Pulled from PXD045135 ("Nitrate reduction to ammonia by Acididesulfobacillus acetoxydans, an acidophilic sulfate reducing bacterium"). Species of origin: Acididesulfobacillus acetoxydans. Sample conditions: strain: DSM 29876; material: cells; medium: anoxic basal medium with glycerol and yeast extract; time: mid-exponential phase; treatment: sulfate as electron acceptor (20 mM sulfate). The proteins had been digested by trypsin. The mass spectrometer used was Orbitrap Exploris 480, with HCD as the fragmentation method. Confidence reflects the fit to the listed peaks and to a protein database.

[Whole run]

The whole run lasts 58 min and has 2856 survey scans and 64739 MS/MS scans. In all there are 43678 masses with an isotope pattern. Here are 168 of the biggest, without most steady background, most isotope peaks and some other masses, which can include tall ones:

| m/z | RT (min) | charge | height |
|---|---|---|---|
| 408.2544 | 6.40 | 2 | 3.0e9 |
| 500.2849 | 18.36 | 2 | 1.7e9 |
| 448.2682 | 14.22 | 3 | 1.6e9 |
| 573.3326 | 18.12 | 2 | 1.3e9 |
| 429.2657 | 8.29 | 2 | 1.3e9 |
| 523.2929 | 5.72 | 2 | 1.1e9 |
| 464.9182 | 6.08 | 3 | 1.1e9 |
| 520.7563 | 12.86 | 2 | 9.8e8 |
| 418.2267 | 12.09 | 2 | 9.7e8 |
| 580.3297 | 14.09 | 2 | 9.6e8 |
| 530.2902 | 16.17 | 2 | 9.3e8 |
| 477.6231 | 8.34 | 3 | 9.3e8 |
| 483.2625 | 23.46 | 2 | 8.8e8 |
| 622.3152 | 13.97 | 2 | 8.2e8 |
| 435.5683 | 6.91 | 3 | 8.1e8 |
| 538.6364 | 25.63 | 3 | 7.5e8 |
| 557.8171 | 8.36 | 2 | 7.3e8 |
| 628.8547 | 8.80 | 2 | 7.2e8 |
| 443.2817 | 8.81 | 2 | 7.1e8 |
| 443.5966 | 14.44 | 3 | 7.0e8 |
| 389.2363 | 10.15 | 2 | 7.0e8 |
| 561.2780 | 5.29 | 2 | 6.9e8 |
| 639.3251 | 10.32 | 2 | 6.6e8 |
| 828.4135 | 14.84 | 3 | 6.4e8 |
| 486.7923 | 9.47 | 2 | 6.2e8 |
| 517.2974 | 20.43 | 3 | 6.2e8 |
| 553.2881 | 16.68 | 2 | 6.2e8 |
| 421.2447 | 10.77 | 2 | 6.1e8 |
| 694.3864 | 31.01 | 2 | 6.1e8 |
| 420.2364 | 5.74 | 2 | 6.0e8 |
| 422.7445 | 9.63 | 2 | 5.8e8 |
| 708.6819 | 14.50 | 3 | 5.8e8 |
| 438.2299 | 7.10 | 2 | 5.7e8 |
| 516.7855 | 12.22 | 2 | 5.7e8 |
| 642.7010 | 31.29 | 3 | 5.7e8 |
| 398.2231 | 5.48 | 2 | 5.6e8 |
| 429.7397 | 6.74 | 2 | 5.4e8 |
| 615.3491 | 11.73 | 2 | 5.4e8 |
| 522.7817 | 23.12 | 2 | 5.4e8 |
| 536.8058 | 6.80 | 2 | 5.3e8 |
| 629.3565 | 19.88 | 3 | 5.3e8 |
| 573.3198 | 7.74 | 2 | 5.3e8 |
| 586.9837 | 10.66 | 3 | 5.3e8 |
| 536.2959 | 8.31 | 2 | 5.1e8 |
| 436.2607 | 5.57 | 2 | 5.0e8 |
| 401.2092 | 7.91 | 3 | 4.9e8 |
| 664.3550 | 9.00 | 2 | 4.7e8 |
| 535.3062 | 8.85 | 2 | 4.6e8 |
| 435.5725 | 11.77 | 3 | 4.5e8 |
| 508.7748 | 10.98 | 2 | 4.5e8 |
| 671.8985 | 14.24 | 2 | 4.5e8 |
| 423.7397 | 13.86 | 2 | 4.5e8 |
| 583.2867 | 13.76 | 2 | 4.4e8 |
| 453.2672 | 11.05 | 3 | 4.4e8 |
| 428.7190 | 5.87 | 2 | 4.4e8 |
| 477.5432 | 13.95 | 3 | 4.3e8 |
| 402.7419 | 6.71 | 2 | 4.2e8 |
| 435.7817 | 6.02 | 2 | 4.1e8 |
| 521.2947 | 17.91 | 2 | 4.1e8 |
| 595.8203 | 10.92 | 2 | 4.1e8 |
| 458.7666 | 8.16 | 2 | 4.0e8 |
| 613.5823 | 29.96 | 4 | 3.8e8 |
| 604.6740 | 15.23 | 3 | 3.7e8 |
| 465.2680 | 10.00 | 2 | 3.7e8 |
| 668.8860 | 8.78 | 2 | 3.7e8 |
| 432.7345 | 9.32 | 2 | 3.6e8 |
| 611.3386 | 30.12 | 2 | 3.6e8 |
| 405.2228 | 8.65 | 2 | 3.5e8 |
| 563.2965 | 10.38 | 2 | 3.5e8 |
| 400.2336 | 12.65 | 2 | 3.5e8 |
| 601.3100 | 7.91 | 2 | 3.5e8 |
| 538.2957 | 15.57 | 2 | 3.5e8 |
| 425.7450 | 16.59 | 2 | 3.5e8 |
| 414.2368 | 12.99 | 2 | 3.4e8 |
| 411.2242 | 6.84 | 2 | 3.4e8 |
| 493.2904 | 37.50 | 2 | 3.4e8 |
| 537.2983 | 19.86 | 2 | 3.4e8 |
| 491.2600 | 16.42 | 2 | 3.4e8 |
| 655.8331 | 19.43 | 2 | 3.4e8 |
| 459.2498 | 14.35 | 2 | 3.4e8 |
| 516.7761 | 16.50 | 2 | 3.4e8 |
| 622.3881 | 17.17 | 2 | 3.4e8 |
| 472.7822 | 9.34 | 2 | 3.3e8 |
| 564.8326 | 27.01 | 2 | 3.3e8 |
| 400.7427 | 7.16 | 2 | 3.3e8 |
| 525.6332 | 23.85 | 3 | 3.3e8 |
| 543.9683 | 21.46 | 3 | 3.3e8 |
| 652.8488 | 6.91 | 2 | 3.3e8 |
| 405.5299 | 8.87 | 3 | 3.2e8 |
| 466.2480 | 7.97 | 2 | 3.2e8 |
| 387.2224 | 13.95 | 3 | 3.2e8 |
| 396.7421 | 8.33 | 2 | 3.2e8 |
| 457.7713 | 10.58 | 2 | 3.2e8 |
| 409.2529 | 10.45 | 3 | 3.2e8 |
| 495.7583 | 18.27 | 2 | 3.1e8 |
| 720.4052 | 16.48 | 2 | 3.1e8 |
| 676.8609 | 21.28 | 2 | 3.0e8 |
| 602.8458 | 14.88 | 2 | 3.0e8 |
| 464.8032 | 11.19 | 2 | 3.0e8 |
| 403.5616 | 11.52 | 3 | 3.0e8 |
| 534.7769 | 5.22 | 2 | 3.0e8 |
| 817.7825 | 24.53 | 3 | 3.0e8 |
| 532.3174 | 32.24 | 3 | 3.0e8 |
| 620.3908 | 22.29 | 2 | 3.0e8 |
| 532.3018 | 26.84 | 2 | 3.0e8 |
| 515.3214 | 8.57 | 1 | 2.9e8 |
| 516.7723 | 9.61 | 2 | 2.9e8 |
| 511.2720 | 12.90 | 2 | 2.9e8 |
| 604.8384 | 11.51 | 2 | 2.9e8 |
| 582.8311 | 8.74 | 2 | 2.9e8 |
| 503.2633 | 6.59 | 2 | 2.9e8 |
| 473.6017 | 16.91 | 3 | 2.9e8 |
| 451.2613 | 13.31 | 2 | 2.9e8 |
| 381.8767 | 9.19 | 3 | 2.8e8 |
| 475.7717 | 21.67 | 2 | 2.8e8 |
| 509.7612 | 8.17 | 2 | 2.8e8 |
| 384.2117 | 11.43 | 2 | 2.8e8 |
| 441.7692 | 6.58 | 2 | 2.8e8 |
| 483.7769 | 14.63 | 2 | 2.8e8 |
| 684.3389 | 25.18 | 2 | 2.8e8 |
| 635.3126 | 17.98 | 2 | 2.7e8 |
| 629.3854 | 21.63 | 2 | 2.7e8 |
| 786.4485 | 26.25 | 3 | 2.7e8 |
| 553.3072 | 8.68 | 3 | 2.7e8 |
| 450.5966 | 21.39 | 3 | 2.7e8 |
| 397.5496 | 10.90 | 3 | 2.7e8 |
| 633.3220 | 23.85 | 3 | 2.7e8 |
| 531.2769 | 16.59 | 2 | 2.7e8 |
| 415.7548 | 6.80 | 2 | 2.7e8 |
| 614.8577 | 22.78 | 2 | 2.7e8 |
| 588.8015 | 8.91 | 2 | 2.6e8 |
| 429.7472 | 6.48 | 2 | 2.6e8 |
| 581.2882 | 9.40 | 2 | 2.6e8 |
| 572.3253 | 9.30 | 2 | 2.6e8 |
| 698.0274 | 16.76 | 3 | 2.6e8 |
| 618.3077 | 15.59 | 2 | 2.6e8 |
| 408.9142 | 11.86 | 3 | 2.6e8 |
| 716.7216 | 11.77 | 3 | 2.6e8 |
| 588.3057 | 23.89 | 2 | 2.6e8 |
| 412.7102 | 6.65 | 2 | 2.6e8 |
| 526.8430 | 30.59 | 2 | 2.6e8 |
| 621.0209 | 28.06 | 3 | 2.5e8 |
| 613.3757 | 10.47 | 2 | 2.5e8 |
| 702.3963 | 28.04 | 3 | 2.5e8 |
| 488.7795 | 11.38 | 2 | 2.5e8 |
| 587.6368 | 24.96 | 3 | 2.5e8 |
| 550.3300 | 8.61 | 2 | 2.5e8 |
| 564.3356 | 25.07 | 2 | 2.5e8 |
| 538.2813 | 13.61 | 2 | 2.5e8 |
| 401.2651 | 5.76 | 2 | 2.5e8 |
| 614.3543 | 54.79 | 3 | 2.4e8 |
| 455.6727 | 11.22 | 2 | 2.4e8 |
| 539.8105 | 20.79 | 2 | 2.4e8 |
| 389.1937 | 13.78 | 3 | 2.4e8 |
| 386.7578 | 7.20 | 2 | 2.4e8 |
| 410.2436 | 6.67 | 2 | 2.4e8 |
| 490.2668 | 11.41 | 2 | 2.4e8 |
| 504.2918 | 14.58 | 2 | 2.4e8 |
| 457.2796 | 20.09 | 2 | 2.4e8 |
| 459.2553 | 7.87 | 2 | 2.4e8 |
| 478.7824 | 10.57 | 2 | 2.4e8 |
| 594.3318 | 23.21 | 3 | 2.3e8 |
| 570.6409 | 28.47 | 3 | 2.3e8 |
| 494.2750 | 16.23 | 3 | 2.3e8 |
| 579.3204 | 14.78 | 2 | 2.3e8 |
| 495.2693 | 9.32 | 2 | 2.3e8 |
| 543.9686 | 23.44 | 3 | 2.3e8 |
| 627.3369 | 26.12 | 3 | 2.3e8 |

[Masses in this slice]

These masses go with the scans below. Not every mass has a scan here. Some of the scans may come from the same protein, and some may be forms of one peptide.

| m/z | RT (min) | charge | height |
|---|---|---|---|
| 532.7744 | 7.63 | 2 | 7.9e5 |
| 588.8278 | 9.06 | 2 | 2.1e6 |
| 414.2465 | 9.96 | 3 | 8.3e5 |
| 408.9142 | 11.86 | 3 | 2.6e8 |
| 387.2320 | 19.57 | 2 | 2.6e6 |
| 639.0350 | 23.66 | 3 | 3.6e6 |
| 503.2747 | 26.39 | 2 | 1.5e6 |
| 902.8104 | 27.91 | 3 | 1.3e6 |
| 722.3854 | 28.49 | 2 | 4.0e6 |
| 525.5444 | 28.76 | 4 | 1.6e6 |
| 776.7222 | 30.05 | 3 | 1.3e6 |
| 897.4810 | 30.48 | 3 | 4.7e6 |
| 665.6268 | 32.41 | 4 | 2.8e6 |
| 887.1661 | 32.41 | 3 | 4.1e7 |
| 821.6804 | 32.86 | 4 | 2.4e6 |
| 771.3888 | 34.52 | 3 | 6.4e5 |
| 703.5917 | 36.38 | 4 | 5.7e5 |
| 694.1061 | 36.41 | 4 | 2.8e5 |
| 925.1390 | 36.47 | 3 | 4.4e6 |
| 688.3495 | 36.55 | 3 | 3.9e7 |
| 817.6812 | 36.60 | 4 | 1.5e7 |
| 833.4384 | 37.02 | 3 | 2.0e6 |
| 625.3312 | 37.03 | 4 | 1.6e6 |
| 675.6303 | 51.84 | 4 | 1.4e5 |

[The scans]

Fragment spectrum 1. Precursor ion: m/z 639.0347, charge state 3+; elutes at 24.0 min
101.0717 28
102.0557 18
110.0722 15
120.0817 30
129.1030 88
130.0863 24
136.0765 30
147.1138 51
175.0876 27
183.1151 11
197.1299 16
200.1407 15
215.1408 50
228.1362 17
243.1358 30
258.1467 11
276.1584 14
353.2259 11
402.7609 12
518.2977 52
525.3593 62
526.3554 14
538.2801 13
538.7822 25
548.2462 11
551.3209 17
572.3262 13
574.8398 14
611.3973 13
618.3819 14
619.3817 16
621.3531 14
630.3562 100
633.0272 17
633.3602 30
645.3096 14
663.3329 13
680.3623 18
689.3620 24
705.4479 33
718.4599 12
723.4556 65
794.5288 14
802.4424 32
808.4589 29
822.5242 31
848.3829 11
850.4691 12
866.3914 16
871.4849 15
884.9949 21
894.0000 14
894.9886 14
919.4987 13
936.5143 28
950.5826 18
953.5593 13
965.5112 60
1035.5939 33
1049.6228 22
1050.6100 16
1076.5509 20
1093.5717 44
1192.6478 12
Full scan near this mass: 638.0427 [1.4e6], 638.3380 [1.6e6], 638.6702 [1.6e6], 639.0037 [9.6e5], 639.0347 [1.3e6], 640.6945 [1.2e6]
Possible sequences:
  IRAALPTVQYLEREGAK | 90%
Protein: Phosphoglycerate kinase (pgk, A0A8S0WDY2)
Assignments:
m/z 101.07: immonium Q
m/z 102.06: immonium E
m/z 129.10: y1-18
m/z 130.09: y1-17
m/z 136.08: immonium Y
m/z 147.11: y1
m/z 200.14: y2-18
m/z 215.14: internal LE-28
m/z 228.14: internal VQ
m/z 243.14: internal LE
m/z 258.15: y3-17
m/z 353.23: b7-18^2
m/z 402.76: b8-18^2
m/z 525.36: b5
m/z 538.28: y9-18^2
m/z 633.03: prec-18^3
m/z 633.36: prec-17^3
m/z 689.36: y6
m/z 705.45: b7-18
m/z 723.46: b7
m/z 794.53: a8
m/z 802.44: y7
m/z 822.52: b8
m/z 884.99: b16^2
m/z 950.58: b9
m/z 965.51: y8
m/z 1076.55: y9-17
m/z 1093.57: y9
m/z 1192.65: y10

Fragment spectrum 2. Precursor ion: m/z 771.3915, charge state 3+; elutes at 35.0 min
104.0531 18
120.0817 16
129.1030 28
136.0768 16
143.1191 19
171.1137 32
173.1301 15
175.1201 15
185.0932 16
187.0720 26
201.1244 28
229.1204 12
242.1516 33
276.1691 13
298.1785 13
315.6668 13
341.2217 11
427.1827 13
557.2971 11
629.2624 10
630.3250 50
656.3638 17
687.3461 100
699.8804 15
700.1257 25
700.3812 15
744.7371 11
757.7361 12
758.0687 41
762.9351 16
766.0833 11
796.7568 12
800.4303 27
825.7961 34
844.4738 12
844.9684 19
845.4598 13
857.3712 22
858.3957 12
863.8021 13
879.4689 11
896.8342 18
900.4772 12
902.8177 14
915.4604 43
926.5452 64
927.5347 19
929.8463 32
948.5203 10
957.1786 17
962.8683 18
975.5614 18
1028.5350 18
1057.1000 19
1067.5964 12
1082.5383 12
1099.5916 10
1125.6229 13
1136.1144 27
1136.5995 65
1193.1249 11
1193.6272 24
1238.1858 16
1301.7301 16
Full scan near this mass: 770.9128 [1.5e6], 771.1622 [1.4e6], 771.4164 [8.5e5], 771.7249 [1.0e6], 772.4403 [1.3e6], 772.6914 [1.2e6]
Possible sequences:
  AVAVSDIPAEEMALDIGPASAER | 99%
Protein: Phosphoglycerate kinase (pgk, A0A8S0WDY2)
Assignments:
m/z 104.05: immonium M
m/z 143.12: a2
m/z 171.11: b2
m/z 175.12: y1
m/z 242.15: b3
m/z 315.67: y6^2
m/z 341.22: b4
m/z 427.18: internal PAEE
m/z 629.26: internal PAEEMA
m/z 630.33: y6
m/z 656.36: b7
m/z 687.35: y7
m/z 800.43: y8
m/z 915.46: y9
m/z 1028.54: y10
m/z 1082.54: b11
m/z 1099.59: y11

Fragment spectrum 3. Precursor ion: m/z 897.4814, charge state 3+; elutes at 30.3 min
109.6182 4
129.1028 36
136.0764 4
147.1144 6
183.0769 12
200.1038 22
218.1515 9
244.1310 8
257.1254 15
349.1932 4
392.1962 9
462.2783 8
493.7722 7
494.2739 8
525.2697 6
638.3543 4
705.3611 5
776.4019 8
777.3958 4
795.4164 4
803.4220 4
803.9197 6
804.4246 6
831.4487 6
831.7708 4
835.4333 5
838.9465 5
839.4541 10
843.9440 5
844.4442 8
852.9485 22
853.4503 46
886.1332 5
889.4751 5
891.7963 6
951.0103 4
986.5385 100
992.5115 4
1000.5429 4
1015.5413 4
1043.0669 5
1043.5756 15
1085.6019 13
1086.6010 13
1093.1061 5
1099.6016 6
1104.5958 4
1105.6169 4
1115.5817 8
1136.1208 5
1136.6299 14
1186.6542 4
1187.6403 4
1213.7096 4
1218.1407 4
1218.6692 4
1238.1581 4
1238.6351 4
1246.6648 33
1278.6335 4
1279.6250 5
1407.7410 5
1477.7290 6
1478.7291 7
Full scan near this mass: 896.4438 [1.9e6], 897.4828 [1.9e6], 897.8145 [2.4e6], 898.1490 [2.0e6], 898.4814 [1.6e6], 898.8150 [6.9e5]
Possible sequences:
  AQGYSVGKSLLEEDKVPLAQDLMAK | 99%
Protein: Phosphoglycerate kinase (pgk, A0A8S0WDY2)
Assignments:
m/z 129.10: y1-18
m/z 136.08: immonium Y
m/z 147.11: y1
m/z 183.08: b2-17
m/z 200.10: b2
m/z 218.15: y2
m/z 244.13: internal DK
m/z 257.13: b3
m/z 349.19: y3
m/z 462.28: y4
m/z 493.77: y9^2
m/z 494.27: y9^2 13C
m/z 525.27: internal PLAQD
m/z 638.35: internal PLAQDL
m/z 705.36: y6
m/z 776.40: y7
m/z 803.42: b15^2
m/z 803.92: b15^2 13C
m/z 804.42: b15^2 13C2
m/z 843.94: b16-18^2
m/z 844.44: b16-17^2
m/z 852.95: b16^2
m/z 889.48: y8
m/z 891.80: prec-17^3
m/z 986.54: y9
m/z 1043.07: y19^2
m/z 1085.60: y10
m/z 1086.60: b11-18
m/z 1104.60: b11
m/z 1136.12: y21^2
m/z 1213.71: y11
m/z 1477.73: b14
m/z 1478.73: b14 13C

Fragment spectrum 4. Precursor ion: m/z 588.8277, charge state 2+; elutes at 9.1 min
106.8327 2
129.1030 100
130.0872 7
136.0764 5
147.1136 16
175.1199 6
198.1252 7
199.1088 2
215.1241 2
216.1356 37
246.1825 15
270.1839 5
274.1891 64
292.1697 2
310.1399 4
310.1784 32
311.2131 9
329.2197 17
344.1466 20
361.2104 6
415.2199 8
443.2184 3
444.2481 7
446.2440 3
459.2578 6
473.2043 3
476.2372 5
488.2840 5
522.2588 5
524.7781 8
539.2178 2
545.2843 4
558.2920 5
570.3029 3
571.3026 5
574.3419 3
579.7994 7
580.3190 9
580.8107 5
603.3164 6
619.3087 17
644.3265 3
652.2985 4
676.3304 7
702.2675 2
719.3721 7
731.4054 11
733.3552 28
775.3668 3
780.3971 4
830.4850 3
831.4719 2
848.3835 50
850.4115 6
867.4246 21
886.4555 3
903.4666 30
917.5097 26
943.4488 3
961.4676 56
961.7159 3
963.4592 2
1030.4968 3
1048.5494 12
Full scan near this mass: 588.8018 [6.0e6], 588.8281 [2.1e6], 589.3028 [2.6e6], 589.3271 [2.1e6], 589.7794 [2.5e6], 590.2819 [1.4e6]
Possible sequences:
  KMSVKDVDVR | 99%
Protein: Phosphoglycerate kinase (pgk, A0A8S0WDY2)
Assignments:
m/z 175.12: y1
m/z 274.19: y2
m/z 446.24: b4
m/z 459.26: y8^2
m/z 488.28: y4
m/z 524.78: y9^2
m/z 574.34: b5
m/z 580.32: prec-17^2
m/z 603.32: y5
m/z 731.41: y6
m/z 830.49: y7
m/z 903.47: b8
m/z 917.51: y8
m/z 1048.55: y9
Likely also present: SKIDGGPPDYK, charge 2, m/z 588.80; its peaks: y1 147.11, b2 216.14, y2 310.18, b3 329.22, b4 444.25, y4 522.26, b6 558.29, y5 619.31, y6 676.33, y7 733.36, y8 848.38, b9 867.42, y9 961.47

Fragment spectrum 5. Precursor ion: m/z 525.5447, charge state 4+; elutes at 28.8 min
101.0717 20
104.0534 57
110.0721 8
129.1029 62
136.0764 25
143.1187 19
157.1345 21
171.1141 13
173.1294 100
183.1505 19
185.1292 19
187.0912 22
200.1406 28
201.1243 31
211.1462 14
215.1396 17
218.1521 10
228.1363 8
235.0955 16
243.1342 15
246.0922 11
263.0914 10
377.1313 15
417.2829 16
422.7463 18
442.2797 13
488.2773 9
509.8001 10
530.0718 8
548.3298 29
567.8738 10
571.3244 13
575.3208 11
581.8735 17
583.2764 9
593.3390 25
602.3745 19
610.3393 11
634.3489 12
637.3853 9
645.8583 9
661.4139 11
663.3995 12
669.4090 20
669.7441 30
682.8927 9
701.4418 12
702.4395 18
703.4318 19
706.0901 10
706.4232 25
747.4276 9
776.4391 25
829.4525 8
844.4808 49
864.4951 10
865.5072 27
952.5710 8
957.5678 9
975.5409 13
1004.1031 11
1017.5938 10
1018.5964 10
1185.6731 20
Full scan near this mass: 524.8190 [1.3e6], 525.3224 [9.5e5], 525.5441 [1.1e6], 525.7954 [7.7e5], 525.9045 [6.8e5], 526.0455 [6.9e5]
Possible sequences:
  SLLEEDKVPLAQDLMAKAK | 90%
Protein: Phosphoglycerate kinase (pgk, A0A8S0WDY2)
Assignments:
m/z 101.07: immonium Q
m/z 104.05: immonium M
m/z 129.10: y1-18
m/z 173.13: a2
m/z 200.14: y2-18
m/z 201.12: b2
m/z 218.15: y2
m/z 417.28: y4
m/z 488.28: y9^2
m/z 548.33: y5
m/z 593.34: y11^2
m/z 634.35: y12-17^2
m/z 661.41: y6
m/z 776.44: y7
m/z 975.54: y9
m/z 1185.67: y11

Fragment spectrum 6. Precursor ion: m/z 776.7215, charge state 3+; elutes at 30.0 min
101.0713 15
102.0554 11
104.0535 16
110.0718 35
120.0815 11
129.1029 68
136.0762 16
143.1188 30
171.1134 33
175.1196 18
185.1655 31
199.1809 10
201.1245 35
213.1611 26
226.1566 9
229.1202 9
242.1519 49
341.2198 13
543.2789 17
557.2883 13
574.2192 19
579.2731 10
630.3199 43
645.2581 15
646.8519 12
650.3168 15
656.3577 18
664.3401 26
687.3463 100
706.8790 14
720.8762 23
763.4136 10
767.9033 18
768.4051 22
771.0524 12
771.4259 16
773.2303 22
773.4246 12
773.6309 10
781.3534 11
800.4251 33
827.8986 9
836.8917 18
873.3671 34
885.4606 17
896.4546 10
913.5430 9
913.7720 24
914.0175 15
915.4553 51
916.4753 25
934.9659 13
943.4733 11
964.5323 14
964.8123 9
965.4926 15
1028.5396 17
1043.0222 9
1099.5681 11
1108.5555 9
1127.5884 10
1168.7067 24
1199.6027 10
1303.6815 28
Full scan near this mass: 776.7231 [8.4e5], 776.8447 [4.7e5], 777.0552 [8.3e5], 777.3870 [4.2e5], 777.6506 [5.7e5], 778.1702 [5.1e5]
Relative to scan 2, the neutral mass is about 15.99 Da heavier. The peaks in common include scan 2's b7, y1, y6, y7, y8, y9, y10 and y11.
Possible sequences:
  AVAVSDIPAEEM(ox)ALDIGPASAER | 99%
Protein: Phosphoglycerate kinase (pgk, A0A8S0WDY2)
Assignments:
m/z 102.06: immonium E
m/z 104.05: immonium M
m/z 143.12: a2
m/z 171.11: b2
m/z 175.12: y1
m/z 242.15: b3
m/z 341.22: b4
m/z 543.28: b6
m/z 574.22: internal PAEEM(ox)
m/z 630.32: y6
m/z 645.26: internal PAEEM(ox)A
m/z 656.36: b7
m/z 687.35: y7
m/z 771.05: prec-17^3
m/z 800.43: y8
m/z 827.90: y16-18^2
m/z 836.89: y16^2
m/z 915.46: y9
m/z 1028.54: y10
m/z 1099.57: y11

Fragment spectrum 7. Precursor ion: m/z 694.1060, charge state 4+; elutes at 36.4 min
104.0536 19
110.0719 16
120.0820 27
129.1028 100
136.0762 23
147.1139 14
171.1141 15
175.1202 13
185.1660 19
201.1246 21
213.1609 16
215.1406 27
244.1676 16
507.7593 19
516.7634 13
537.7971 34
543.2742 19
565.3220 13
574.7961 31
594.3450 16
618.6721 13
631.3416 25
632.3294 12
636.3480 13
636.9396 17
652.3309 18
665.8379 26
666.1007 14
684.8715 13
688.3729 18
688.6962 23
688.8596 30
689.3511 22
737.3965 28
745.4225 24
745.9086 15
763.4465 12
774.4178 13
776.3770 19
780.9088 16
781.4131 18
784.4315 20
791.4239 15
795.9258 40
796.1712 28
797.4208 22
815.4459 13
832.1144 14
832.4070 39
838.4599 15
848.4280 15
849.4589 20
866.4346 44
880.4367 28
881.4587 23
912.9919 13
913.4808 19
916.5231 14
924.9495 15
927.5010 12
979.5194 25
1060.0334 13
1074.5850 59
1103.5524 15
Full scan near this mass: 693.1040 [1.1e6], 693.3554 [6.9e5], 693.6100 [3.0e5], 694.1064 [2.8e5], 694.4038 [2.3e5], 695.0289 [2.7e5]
Relative to scan 6, this peptide measures about 445.25 Da heavier. Shared peaks include scan 6's b2, b6 and y1.
Possible sequences:
  AVAVSDIPAEEMALDIGPASAERFASR | 90%
Protein: Phosphoglycerate kinase (pgk, A0A8S0WDY2)
Assignments:
m/z 104.05: immonium M
m/z 120.08: immonium F
m/z 171.11: b2
m/z 175.12: y1
m/z 543.27: b6
m/z 574.80: y11^2
m/z 631.34: y12^2
m/z 636.35: y5
m/z 688.86: y13^2
m/z 780.91: y15^2
m/z 781.41: y15^2 13C

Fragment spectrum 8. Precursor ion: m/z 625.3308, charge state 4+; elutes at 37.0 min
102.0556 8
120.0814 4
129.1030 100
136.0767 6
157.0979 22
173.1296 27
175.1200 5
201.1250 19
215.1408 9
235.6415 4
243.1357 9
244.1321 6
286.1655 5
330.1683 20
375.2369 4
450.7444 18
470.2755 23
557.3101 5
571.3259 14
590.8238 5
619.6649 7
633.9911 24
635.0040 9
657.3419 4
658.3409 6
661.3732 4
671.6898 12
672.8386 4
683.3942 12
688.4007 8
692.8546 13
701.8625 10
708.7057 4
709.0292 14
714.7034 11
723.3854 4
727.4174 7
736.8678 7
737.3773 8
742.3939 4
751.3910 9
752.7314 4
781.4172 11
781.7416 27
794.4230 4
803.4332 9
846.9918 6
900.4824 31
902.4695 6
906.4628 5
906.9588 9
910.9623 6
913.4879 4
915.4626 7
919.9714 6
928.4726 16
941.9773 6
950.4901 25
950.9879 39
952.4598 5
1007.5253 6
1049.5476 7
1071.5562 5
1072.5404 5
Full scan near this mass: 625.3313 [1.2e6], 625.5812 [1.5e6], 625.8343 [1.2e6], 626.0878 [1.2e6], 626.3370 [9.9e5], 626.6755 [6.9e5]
Possible sequences:
  GVSLELPTDVVVAPGLGEGVTPTPR and a potassium ion in place of a proton (+37.956 Da), position not fixed by the fragments | 40%
Protein: Phosphoglycerate kinase (pgk, A0A8S0WDY2), if the peptide is right
Assignments:
m/z 102.06: immonium E
m/z 129.10: a2
m/z 157.10: b2
m/z 175.12: y1
m/z 235.64: y4^2
m/z 244.13: b3
m/z 286.17: y5^2
m/z 330.17: internal SLE
m/z 470.28: y4
m/z 571.33: y5
m/z 590.82: y12^2
m/z 727.42: y7
m/z 913.49: y9
m/z 941.98: y19-17^2
m/z 950.49: y19^2
m/z 950.99: y19^2 13C
m/z 1071.56: y21^2

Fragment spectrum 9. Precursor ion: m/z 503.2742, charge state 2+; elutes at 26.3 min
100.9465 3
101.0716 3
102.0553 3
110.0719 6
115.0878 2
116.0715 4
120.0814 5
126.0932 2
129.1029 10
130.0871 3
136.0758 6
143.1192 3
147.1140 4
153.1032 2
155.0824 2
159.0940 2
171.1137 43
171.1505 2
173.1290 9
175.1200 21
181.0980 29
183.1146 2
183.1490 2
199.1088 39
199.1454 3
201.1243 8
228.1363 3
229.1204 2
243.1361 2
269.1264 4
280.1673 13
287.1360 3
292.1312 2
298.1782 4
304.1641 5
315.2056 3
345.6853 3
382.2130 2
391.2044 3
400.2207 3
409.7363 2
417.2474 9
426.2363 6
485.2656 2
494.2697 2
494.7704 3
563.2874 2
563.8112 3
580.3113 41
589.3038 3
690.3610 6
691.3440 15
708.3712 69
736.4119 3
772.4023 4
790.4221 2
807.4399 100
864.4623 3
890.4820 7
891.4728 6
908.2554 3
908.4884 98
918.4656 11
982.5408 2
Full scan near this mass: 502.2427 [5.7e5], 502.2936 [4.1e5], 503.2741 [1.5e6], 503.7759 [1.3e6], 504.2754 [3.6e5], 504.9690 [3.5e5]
Possible sequences:
  PTVQYLER | 99%
Protein: Phosphoglycerate kinase (pgk, A0A8S0WDY2)
Assignments:
m/z 101.07: immonium Q
m/z 102.06: immonium E
m/z 136.08: immonium Y
m/z 171.11: a2
m/z 173.13: internal TV-28
m/z 175.12: y1
m/z 181.10: b2-18
m/z 183.11: internal TV-18
m/z 199.11: b2
m/z 201.12: internal TV
m/z 228.14: internal VQ
m/z 243.14: internal LE
m/z 280.17: b3-18
m/z 287.14: y2-17
m/z 292.13: internal QY
m/z 298.18: b3
m/z 304.16: y2
m/z 345.69: y5-18^2
m/z 400.22: y3-17
m/z 417.25: y3
m/z 426.24: b4
m/z 494.27: prec-18^2
m/z 563.29: y4-17
m/z 580.31: y4
m/z 589.30: b5
m/z 690.36: y5-18
m/z 691.34: y5-17
m/z 708.37: y5
m/z 807.44: y6
m/z 890.48: y7-18
m/z 908.49: y7

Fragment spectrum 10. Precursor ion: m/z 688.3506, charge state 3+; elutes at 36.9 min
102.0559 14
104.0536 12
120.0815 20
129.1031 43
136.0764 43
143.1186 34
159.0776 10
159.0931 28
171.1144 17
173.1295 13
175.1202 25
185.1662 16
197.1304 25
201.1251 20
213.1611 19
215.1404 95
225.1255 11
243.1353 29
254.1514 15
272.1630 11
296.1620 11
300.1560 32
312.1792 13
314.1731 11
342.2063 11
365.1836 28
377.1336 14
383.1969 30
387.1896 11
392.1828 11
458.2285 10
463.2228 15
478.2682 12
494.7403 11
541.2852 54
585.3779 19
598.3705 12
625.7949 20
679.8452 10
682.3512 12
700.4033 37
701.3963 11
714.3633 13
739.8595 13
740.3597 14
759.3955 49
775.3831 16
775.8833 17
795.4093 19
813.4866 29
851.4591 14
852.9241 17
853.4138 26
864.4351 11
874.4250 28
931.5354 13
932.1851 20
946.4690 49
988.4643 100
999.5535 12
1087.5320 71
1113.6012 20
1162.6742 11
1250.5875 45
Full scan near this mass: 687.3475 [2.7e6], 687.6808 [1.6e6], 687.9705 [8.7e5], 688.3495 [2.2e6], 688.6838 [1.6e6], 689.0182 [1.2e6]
Possible sequences:
  ELASLADLYVNDAFGTAHR | 99%
Protein: Phosphoglycerate kinase (pgk, A0A8S0WDY2)
Assignments:
m/z 102.06: a1
m/z 120.08: immonium F
m/z 136.08: immonium Y
m/z 159.08: internal AS
m/z 173.13: internal SL-28
m/z 175.12: y1
m/z 201.13: internal SL
m/z 215.14: a2
m/z 225.13: b2-18
m/z 243.14: b2
m/z 254.15: internal LAS-18
m/z 272.16: internal LAS
m/z 296.16: b3-18
m/z 300.16: internal LAD
m/z 312.18: y2
m/z 314.17: b3
m/z 383.20: b4-18
m/z 387.19: internal SLAD
m/z 392.18: internal DLY
m/z 463.22: internal ADLY
m/z 494.74: y9^2
m/z 541.29: y5
m/z 625.79: y11^2
m/z 682.35: y12^2
m/z 739.86: y13^2
m/z 740.36: y13^2 13C
m/z 759.40: y7
m/z 775.38: y14^2
m/z 775.88: y14^2 13C
m/z 874.43: y8
m/z 988.46: y9
m/z 1087.53: y10
m/z 1250.59: y11

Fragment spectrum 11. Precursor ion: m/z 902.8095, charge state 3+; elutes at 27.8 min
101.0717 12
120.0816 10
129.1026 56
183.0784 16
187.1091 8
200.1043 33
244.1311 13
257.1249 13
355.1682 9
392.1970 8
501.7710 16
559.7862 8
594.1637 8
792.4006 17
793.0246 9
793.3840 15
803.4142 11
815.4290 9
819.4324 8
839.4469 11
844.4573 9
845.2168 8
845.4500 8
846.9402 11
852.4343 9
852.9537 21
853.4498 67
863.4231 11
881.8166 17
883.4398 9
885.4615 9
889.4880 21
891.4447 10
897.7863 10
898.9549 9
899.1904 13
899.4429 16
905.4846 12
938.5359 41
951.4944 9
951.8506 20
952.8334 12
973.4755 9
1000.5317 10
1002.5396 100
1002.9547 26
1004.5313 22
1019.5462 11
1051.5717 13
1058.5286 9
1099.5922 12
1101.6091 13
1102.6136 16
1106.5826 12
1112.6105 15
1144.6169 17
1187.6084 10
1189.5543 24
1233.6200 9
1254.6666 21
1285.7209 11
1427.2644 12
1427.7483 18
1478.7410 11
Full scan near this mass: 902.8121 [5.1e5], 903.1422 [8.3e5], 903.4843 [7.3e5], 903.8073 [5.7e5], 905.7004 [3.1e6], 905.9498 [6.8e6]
Against scan 3, this peptide measures about 15.98 Da heavier. Shared peaks include that scan's b2, b3, b15^2 and b16^2. Shifted by that mass, divided by the ion's charge: that scan's y7 to 792.40, y9 to 1002.54, y9^2 to 501.77, y10 to 1101.61.
Possible sequences:
  AQGYSVGKSLLEEDKVPLAQDLM(ox)AK | 90%
Protein: Phosphoglycerate kinase (pgk, A0A8S0WDY2)
Assignments:
m/z 101.07: immonium Q
m/z 129.10: y1-18
m/z 183.08: b2-17
m/z 200.10: b2
m/z 244.13: internal SVG
m/z 257.12: b3
m/z 501.77: y9^2
m/z 792.40: y7
m/z 803.41: b15^2
m/z 852.95: b16^2
m/z 905.48: y8
m/z 938.54: y9-64
m/z 1002.54: y9
m/z 1101.61: y10
m/z 1102.61: y10 13C
m/z 1106.58: b21-17^2

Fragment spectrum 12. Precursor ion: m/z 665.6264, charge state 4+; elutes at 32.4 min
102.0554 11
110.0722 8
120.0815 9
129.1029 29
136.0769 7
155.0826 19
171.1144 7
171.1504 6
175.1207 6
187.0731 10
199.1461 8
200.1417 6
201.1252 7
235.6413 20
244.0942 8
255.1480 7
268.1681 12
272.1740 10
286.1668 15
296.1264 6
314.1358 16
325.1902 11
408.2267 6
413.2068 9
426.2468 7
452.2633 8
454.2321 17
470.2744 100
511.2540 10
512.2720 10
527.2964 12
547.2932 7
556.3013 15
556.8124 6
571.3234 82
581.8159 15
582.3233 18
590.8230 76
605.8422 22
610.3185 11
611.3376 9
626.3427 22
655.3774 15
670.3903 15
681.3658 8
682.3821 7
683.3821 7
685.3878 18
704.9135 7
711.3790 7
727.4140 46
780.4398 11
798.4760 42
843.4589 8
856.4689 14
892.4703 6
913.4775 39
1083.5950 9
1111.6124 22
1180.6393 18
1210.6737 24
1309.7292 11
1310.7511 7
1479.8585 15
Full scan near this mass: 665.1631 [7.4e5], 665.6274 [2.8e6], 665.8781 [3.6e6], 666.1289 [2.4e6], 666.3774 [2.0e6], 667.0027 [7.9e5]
Possible sequences:
  AKGVSLELPTDVVVAPGLGEGVTPTPR | 99%
Protein: Phosphoglycerate kinase (pgk, A0A8S0WDY2)
Assignments:
m/z 102.06: immonium E
m/z 120.08: b3-18^2
m/z 155.08: internal PG
m/z 171.11: internal VA
m/z 171.15: internal VV-28
m/z 175.12: y1
m/z 187.07: internal GE
m/z 199.15: internal VV
m/z 200.14: b2
m/z 201.13: internal SL
m/z 235.64: y4^2
m/z 244.09: internal GEG
m/z 255.15: y2-17
m/z 268.17: internal VAP
m/z 272.17: y2
m/z 286.17: y5^2
m/z 296.13: internal PTD-18
m/z 314.14: internal PTD
m/z 325.19: internal VAPG
m/z 413.21: internal PTDV
m/z 452.26: y4-18
m/z 454.23: internal PGLGE
m/z 470.27: y4
m/z 511.25: internal PGLGEG
m/z 512.27: internal PTDVV
m/z 547.29: b11-18^2
m/z 556.30: b11^2
m/z 571.32: y5
m/z 581.82: y12-18^2
m/z 590.82: y12^2
m/z 605.84: b12^2
m/z 626.34: y13^2
m/z 655.38: b13^2
m/z 670.39: y6
m/z 685.39: b7
m/z 704.91: b14^2
m/z 727.41: y7
m/z 780.44: b16-17^2
m/z 798.48: b8
m/z 856.47: y8
m/z 913.48: y9
m/z 1083.60: y11
m/z 1111.61: b11
m/z 1180.64: y12
m/z 1210.67: b12
m/z 1309.73: b13
m/z 1479.86: b15

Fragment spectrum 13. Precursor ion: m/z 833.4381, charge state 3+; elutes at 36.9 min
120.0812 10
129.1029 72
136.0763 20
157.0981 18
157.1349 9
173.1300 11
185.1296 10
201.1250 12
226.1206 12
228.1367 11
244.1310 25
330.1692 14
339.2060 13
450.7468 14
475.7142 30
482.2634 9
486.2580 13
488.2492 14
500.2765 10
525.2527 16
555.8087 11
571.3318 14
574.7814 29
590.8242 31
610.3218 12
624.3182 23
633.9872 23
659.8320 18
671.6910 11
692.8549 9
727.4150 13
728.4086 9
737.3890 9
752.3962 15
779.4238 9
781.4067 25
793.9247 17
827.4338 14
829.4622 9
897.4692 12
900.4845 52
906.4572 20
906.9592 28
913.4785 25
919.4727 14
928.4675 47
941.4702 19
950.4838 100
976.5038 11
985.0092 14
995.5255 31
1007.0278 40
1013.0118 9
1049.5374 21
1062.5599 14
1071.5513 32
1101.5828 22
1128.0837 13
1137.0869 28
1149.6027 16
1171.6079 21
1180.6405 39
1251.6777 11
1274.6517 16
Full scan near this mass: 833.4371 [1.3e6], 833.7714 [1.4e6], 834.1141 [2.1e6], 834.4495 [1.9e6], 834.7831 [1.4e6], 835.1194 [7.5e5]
Possible sequences:
  GVSLELPTDVVVAPGLGEGVTPTPR with a potassium ion in place of a proton (+37.956 Da); the site is not settled | 40%
Protein: Phosphoglycerate kinase (pgk, A0A8S0WDY2), if the peptide is right
Assignments:
m/z 129.10: a2
m/z 157.10: b2
m/z 173.13: internal SL-28
m/z 201.13: internal SL
m/z 226.12: b3-18
m/z 228.14: internal GLG
m/z 244.13: b3
m/z 330.17: internal SLE
m/z 339.21: b4-18
m/z 486.26: b5
m/z 590.82: y12^2
m/z 727.42: y7
m/z 752.40: y22^3
m/z 779.42: b8-18
m/z 781.41: y23^3
m/z 827.43: prec-18^3
m/z 913.48: y9
m/z 941.47: y19-18^2
m/z 950.48: y19^2
m/z 1007.03: y20^2
m/z 1062.56: y21-18^2
m/z 1071.55: y21^2
m/z 1128.08: y22^2
m/z 1171.61: y23^2
m/z 1180.64: y12
m/z 1251.68: y13

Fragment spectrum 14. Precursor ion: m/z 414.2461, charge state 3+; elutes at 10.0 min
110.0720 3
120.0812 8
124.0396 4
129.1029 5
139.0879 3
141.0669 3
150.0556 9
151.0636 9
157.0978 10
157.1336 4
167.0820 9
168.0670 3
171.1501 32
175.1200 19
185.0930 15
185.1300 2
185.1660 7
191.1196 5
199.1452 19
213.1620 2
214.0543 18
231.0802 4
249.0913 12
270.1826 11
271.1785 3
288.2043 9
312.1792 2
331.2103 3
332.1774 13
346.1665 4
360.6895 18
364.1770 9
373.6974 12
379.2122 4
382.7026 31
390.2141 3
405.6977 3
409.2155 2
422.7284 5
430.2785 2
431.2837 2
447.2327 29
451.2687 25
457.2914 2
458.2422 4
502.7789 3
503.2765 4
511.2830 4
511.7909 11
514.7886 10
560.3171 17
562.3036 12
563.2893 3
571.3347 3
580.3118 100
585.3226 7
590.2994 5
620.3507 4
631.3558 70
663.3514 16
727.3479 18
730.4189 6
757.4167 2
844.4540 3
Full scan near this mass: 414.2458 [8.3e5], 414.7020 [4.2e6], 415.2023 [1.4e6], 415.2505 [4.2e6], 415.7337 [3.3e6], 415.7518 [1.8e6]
Possible sequences:
  VILASH(ox)FGRPK | 15%
  VILASHFGRP(ox)K | 15%
These differ only in where the modification sits.
Protein: Phosphoglycerate kinase (pgk, A0A8S0WDY2), if the peptide is right
Assignments, assuming the first:
m/z 110.07: immonium H
m/z 120.08: immonium F
m/z 129.10: y1-18
m/z 185.17: a2
m/z 213.16: b2
m/z 379.21: y6^2
m/z 422.73: y7^2
m/z 457.29: y4
m/z 458.24: y8^2
m/z 514.79: y9^2
m/z 571.33: y10^2
m/z 757.42: y6
m/z 844.45: y7

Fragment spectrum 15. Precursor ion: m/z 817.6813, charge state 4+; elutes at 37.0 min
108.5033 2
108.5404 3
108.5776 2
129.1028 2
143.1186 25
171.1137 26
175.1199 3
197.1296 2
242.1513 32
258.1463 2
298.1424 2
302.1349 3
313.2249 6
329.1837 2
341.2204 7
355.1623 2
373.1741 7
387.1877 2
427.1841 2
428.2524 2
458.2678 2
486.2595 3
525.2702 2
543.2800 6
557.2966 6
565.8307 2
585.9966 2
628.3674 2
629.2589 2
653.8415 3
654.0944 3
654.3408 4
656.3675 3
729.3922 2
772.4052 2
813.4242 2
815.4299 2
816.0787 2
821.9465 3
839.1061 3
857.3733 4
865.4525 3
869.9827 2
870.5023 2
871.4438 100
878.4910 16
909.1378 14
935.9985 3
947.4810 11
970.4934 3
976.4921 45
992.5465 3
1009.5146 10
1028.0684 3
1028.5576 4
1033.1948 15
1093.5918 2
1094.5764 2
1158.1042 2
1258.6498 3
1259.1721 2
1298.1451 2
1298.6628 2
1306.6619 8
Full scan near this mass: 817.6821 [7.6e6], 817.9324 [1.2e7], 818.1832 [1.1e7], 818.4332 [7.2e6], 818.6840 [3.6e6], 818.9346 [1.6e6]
Relative to scan 7, this peptide measures about 494.30 Da heavier. The peaks in common include scan 7's b2, b6 and y1. Shifted by that mass, divided by the ion's charge: that scan's y11^2 to 821.95 (y16^2 here), y12^2 to 878.49 (y17^2 here), y13^2 to 936.00 (y18^2 here), y15^2 to 1028.07 (y20^2 here).
Possible sequences:
  AVAVSDIPAEEMALDIGPASAERFASRVAPAR | 99%
Protein: Phosphoglycerate kinase (pgk, A0A8S0WDY2)
Assignments:
m/z 143.12: a2
m/z 171.11: b2
m/z 175.12: y1
m/z 242.15: b3
m/z 258.15: internal AVS
m/z 298.14: internal PAE
m/z 302.13: internal VSD
m/z 313.22: a4
m/z 341.22: b4
m/z 373.17: internal AVSD
m/z 427.18: internal PAEE
m/z 428.25: b5
m/z 525.27: b6-18
m/z 543.28: b6
m/z 565.83: y10^2
m/z 586.00: y17^3
m/z 628.37: a7
m/z 629.26: internal PAEEMA
m/z 656.37: b7
m/z 729.39: y21^3
m/z 772.41: y22^3
m/z 813.42: prec-17^4
m/z 815.43: y23^3
m/z 821.95: y16^2
m/z 839.11: y24^3
m/z 869.98: y17-17^2
m/z 871.44: y25^3
m/z 878.49: y17^2
m/z 909.14: y26^3
m/z 936.00: y18^2
m/z 947.48: y27^3
m/z 976.49: y28^3
m/z 992.55: y19^2
m/z 1009.51: y29^3
m/z 1028.07: y20^2
m/z 1033.19: y30^3
m/z 1093.59: y21^2
m/z 1158.10: y22^2
m/z 1298.15: y25-17^2
m/z 1306.66: y25^2

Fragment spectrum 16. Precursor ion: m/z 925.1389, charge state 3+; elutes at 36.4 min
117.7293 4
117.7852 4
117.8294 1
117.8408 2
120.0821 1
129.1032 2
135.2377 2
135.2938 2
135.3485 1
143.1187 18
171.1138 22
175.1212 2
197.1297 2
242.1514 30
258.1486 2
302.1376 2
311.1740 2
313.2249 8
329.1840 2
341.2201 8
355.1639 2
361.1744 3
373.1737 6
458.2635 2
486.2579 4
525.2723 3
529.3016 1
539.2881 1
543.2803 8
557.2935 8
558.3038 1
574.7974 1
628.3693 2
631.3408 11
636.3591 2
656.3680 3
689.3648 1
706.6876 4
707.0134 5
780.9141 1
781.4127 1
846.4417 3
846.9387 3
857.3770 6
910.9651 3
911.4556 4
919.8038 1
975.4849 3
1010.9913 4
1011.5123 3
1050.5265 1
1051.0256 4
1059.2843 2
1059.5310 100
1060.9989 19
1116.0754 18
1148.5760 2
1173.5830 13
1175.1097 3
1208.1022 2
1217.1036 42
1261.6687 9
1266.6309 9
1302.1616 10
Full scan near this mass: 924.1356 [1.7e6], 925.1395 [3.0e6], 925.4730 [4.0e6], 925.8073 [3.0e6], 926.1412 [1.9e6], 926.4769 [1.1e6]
Same neutral mass as scan 7, in a different charge state and at about the same time. The peaks in common include scan 7's b2, b6, y1, y5, y11^2, y12^2 and y15^2.
Possible sequences:
  AVAVSDIPAEEMALDIGPASAERFASR | 99%
Protein: Phosphoglycerate kinase (pgk, A0A8S0WDY2)
Assignments:
m/z 120.08: immonium F
m/z 143.12: a2
m/z 171.11: b2
m/z 175.12: y1
m/z 242.15: b3
m/z 258.15: internal AVS
m/z 302.14: internal VSD
m/z 313.22: a4
m/z 341.22: b4
m/z 373.17: internal AVSD
m/z 525.27: b6-18
m/z 543.28: b6
m/z 574.80: y11^2
m/z 628.37: a7
m/z 631.34: y12^2
m/z 636.36: y5
m/z 656.37: b7
m/z 780.91: y15^2
m/z 781.41: y15^2 13C
m/z 846.44: y16^2
m/z 846.94: y16^2 13C
m/z 910.97: y17^2
m/z 975.48: y18^2
m/z 1010.99: y19^2
m/z 1050.53: y20-18^2
m/z 1051.03: y20-17^2
m/z 1059.53: y20^2
m/z 1116.08: y21^2
m/z 1148.58: y11
m/z 1173.58: y22^2
m/z 1208.10: y23-18^2
m/z 1217.10: y23^2
m/z 1261.67: y12
m/z 1266.63: y24^2
m/z 1302.16: y25^2

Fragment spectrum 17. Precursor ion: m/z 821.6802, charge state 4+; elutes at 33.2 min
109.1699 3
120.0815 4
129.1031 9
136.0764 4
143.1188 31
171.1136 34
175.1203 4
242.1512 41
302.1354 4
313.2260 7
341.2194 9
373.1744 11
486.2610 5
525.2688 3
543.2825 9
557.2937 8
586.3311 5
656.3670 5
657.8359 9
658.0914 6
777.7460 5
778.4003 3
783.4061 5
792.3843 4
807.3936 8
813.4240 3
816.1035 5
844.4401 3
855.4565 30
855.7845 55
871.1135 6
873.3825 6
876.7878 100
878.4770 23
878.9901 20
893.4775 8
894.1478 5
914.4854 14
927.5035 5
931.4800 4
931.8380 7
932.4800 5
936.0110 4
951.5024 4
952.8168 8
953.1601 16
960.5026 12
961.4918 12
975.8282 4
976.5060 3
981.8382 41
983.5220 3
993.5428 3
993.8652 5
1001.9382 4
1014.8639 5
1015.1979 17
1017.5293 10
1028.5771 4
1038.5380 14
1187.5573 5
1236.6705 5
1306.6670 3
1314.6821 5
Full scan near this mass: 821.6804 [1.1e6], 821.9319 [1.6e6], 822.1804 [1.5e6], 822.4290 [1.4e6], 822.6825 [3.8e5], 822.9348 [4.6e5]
Relative to scan 15, this peptide measures about 16.00 Da heavier. Recurring here: scan 15's b2, b3, b4, b6, b7, y1, y17^2 and y18^2. Shifted by that mass, divided by the ion's charge: scan 15's y22^3 to 777.75, y24^3 to 844.44, y25^2 to 1314.68, y25^3 to 876.79, y26^3 to 914.49.
Possible sequences:
  AVAVSDIPAEEM(ox)ALDIGPASAERFASRVAPAR | 90%
Protein: Phosphoglycerate kinase (pgk, A0A8S0WDY2)
Assignments:
m/z 120.08: immonium F
m/z 143.12: a2
m/z 171.11: b2
m/z 175.12: y1
m/z 242.15: b3
m/z 302.14: internal VSD
m/z 313.23: a4
m/z 341.22: b4
m/z 373.17: internal AVSD
m/z 525.27: b6-18
m/z 543.28: b6
m/z 656.37: b7
m/z 777.75: y22^3
m/z 813.42: y16-17^2
m/z 844.44: y24^3
m/z 876.79: y25^3
m/z 878.48: y17^2
m/z 914.49: y26^3
m/z 927.50: y18-17^2
m/z 936.01: y18^2
m/z 952.82: y27^3
m/z 981.84: y28^3
m/z 983.52: y19-18^2
m/z 1014.86: y29^3
m/z 1015.20: y29^3 13C
m/z 1038.54: y30^3
m/z 1314.68: y25^2

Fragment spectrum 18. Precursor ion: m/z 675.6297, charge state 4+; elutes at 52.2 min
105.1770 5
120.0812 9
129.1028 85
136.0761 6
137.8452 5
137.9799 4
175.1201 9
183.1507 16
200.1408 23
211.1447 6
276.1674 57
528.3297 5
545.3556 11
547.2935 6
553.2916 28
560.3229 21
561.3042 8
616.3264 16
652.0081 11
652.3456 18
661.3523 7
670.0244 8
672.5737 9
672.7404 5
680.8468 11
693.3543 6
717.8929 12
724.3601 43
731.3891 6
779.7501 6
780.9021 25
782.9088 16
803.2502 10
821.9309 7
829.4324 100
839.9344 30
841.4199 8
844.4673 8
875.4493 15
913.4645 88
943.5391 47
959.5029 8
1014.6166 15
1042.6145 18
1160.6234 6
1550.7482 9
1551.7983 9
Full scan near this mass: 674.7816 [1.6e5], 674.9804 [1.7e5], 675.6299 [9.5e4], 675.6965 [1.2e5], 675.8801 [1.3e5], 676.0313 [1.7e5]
Possible sequences:
  VLVRVDFNVPLSEGGQITDDTRIR | 90%
Protein: Phosphoglycerate kinase (pgk, A0A8S0WDY2)
Assignments:
m/z 120.08: immonium F
m/z 175.12: y1
m/z 528.33: y4-17
m/z 545.36: y4
m/z 553.29: y15^3
m/z 616.33: y11^2
m/z 680.85: y12^2
m/z 724.36: y13^2
m/z 780.90: y14^2
m/z 829.43: y15^2
m/z 943.54: b8
m/z 1014.62: a9
m/z 1042.61: b9

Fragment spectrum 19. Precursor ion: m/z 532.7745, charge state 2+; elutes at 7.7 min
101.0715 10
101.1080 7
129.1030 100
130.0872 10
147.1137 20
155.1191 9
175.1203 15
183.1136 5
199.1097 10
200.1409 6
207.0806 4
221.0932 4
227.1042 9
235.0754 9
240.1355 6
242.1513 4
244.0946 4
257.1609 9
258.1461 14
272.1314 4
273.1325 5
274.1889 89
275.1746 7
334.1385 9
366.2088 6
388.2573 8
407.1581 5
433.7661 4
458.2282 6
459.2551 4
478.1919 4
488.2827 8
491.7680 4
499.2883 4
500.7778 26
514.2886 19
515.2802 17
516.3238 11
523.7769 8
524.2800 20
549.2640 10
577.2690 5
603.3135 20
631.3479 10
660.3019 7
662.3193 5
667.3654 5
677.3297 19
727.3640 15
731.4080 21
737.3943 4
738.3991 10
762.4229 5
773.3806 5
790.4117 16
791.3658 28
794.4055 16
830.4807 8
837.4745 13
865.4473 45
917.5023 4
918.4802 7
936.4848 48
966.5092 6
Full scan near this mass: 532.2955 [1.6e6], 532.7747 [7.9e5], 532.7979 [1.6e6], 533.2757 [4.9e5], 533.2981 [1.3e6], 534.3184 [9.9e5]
Relative to scan 4, the neutral mass is about 112.11 Da lighter. The peaks in common include scan 4's y1, y2, y4, y5, y6, y7, y8 and y8^2. Moved by the same mass: scan 4's b8 to 791.37 (b7 here).
Possible sequences:
  M(ox)SVKDVDVR | 99%
Protein: Phosphoglycerate kinase (pgk, A0A8S0WDY2)
Assignments:
m/z 101.11: immonium K
m/z 175.12: y1
m/z 207.08: a2
m/z 235.08: b2
m/z 257.16: y2-17
m/z 274.19: y2
m/z 366.21: y6^2
m/z 458.23: internal KDVD
m/z 459.26: y8^2
m/z 488.28: y4
m/z 500.78: prec-64^2
m/z 523.78: prec-18^2
m/z 577.27: b5
m/z 603.31: y5
m/z 727.36: b7-64
m/z 731.41: y6
m/z 791.37: b7
m/z 830.48: y7
m/z 917.50: y8

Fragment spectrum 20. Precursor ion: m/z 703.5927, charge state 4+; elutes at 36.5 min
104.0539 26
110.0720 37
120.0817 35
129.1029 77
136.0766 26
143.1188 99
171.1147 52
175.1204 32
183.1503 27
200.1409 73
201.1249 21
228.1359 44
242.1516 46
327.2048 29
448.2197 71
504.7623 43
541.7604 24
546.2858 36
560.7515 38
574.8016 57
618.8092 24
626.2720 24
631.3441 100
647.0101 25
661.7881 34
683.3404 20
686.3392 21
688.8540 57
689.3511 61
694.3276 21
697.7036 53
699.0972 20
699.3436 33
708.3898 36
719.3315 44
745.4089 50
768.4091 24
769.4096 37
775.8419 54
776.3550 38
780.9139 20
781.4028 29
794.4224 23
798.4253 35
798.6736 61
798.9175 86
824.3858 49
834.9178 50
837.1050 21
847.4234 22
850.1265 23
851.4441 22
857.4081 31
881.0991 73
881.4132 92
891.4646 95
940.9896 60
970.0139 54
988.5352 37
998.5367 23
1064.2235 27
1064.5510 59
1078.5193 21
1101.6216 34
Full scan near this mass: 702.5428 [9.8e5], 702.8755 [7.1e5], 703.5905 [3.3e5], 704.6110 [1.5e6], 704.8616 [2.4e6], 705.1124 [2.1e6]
Possible sequences:
  AVAVSDIPAEEMALDIGPASAERFASR, carrying a potassium ion in place of a proton (+37.956 Da) at an undetermined site | 40%
Protein: Phosphoglycerate kinase (pgk, A0A8S0WDY2), if the peptide is right
Assignments:
m/z 104.05: immonium M
m/z 120.08: immonium F
m/z 143.12: a2
m/z 171.11: b2
m/z 175.12: y1
m/z 242.15: b3
m/z 546.29: y10^2
m/z 574.80: y11^2
m/z 631.34: y12^2
m/z 688.85: y13^2
m/z 689.35: y13^2 13C
m/z 694.33: b7
m/z 699.10: prec-18^4
m/z 699.34: prec-17^4
m/z 745.41: y14^2
m/z 780.91: y15^2
m/z 824.39: y23^3
m/z 857.41: y24^3
m/z 881.10: y25^3

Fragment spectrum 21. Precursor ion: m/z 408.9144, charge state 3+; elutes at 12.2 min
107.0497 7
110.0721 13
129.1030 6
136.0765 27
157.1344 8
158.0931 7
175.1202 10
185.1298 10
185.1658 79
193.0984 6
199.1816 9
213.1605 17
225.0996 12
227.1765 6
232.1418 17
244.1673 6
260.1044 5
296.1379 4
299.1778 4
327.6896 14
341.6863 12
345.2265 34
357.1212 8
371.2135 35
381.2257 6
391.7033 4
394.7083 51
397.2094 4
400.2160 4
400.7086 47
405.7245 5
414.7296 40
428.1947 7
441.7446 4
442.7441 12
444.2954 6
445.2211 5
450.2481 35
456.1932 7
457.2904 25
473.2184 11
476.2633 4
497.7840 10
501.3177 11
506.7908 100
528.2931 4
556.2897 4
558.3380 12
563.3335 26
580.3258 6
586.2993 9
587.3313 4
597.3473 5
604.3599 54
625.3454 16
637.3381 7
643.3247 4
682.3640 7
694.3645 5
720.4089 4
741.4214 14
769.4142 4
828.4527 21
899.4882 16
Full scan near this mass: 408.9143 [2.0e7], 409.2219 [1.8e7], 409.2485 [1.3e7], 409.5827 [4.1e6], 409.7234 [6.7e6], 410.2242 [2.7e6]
Possible sequences:
  VILASHFGRPK | 99%
Protein: Phosphoglycerate kinase (pgk, A0A8S0WDY2)
Assignments:
m/z 110.07: immonium H
m/z 129.10: y1-18
m/z 157.13: internal LA-28
m/z 185.13: internal LA
m/z 185.17: a2
m/z 199.18: internal IL-28
m/z 213.16: b2
m/z 225.10: internal SH
m/z 227.18: internal IL
m/z 244.17: y2
m/z 296.14: internal ASH
m/z 371.21: y6^2
m/z 405.72: y7-18^2
m/z 414.73: y7^2
m/z 450.25: y8^2
m/z 457.29: y4
m/z 497.78: y9-18^2
m/z 506.79: y9^2
m/z 563.33: y10^2
m/z 587.33: y5-17
m/z 604.36: y5
m/z 741.42: y6
m/z 828.45: y7
m/z 899.49: y8

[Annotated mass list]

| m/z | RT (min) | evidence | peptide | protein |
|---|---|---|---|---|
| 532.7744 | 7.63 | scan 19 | M(ox)SVKDVDVR | pgk |
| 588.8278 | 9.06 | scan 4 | KMSVKDVDVR | pgk |
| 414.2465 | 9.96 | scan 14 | VILASH(ox)FGRPK (only a guess) | pgk, if the peptide is right |
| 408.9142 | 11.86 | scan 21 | VILASHFGRPK | pgk |
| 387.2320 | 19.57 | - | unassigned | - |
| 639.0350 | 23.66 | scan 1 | IRAALPTVQYLEREGAK | pgk |
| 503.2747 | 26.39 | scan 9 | PTVQYLER | pgk |
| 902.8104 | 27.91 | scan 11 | AQGYSVGKSLLEEDKVPLAQDLM(ox)AK | pgk |
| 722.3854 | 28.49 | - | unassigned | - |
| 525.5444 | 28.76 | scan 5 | SLLEEDKVPLAQDLMAKAK | pgk |
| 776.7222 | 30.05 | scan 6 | AVAVSDIPAEEM(ox)ALDIGPASAER | pgk |
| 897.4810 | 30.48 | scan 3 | AQGYSVGKSLLEEDKVPLAQDLMAK | pgk |
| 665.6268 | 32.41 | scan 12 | AKGVSLELPTDVVVAPGLGEGVTPTPR | pgk |
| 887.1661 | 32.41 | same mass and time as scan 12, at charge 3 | AKGVSLELPTDVVVAPGLGEGVTPTPR | pgk |
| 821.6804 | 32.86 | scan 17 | AVAVSDIPAEEM(ox)ALDIGPASAERFASRVAPAR | pgk |
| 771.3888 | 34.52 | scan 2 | AVAVSDIPAEEMALDIGPASAER | pgk |
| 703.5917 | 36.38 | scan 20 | AVAVSDIPAEEMALDIGPASAERFASR + a potassium ion in place of a proton (+37.956 Da) (site open) (only a guess) | pgk, if the peptide is right |
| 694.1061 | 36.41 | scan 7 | AVAVSDIPAEEMALDIGPASAERFASR | pgk |
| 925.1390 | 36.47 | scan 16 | AVAVSDIPAEEMALDIGPASAERFASR | pgk |
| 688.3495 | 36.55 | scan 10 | ELASLADLYVNDAFGTAHR | pgk |
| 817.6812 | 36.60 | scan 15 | AVAVSDIPAEEMALDIGPASAERFASRVAPAR | pgk |
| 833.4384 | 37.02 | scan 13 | GVSLELPTDVVVAPGLGEGVTPTPR and a potassium ion in place of a proton (+37.956 Da), position not fixed by the fragments (only a guess) | pgk, if the peptide is right |
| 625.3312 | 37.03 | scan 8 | GVSLELPTDVVVAPGLGEGVTPTPR and a potassium ion in place of a proton (+37.956 Da), position not fixed by the fragments (only a guess) | pgk, if the peptide is right |
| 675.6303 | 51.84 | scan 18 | VLVRVDFNVPLSEGGQITDDTRIR | pgk |

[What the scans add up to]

- Scans 1, 2, 3, 4, 5, 6, 7, 9, 10, 11, 12, 15, 16, 17, 18, 19 and 21: 13 peptides of Phosphoglycerate kinase (pgk, A0A8S0WDY2). These scans cover residues 3-12, 16-65, 134-152 and 229-314 of its 397 residues. Scans 8, 13, 14 and 20 may belong here too.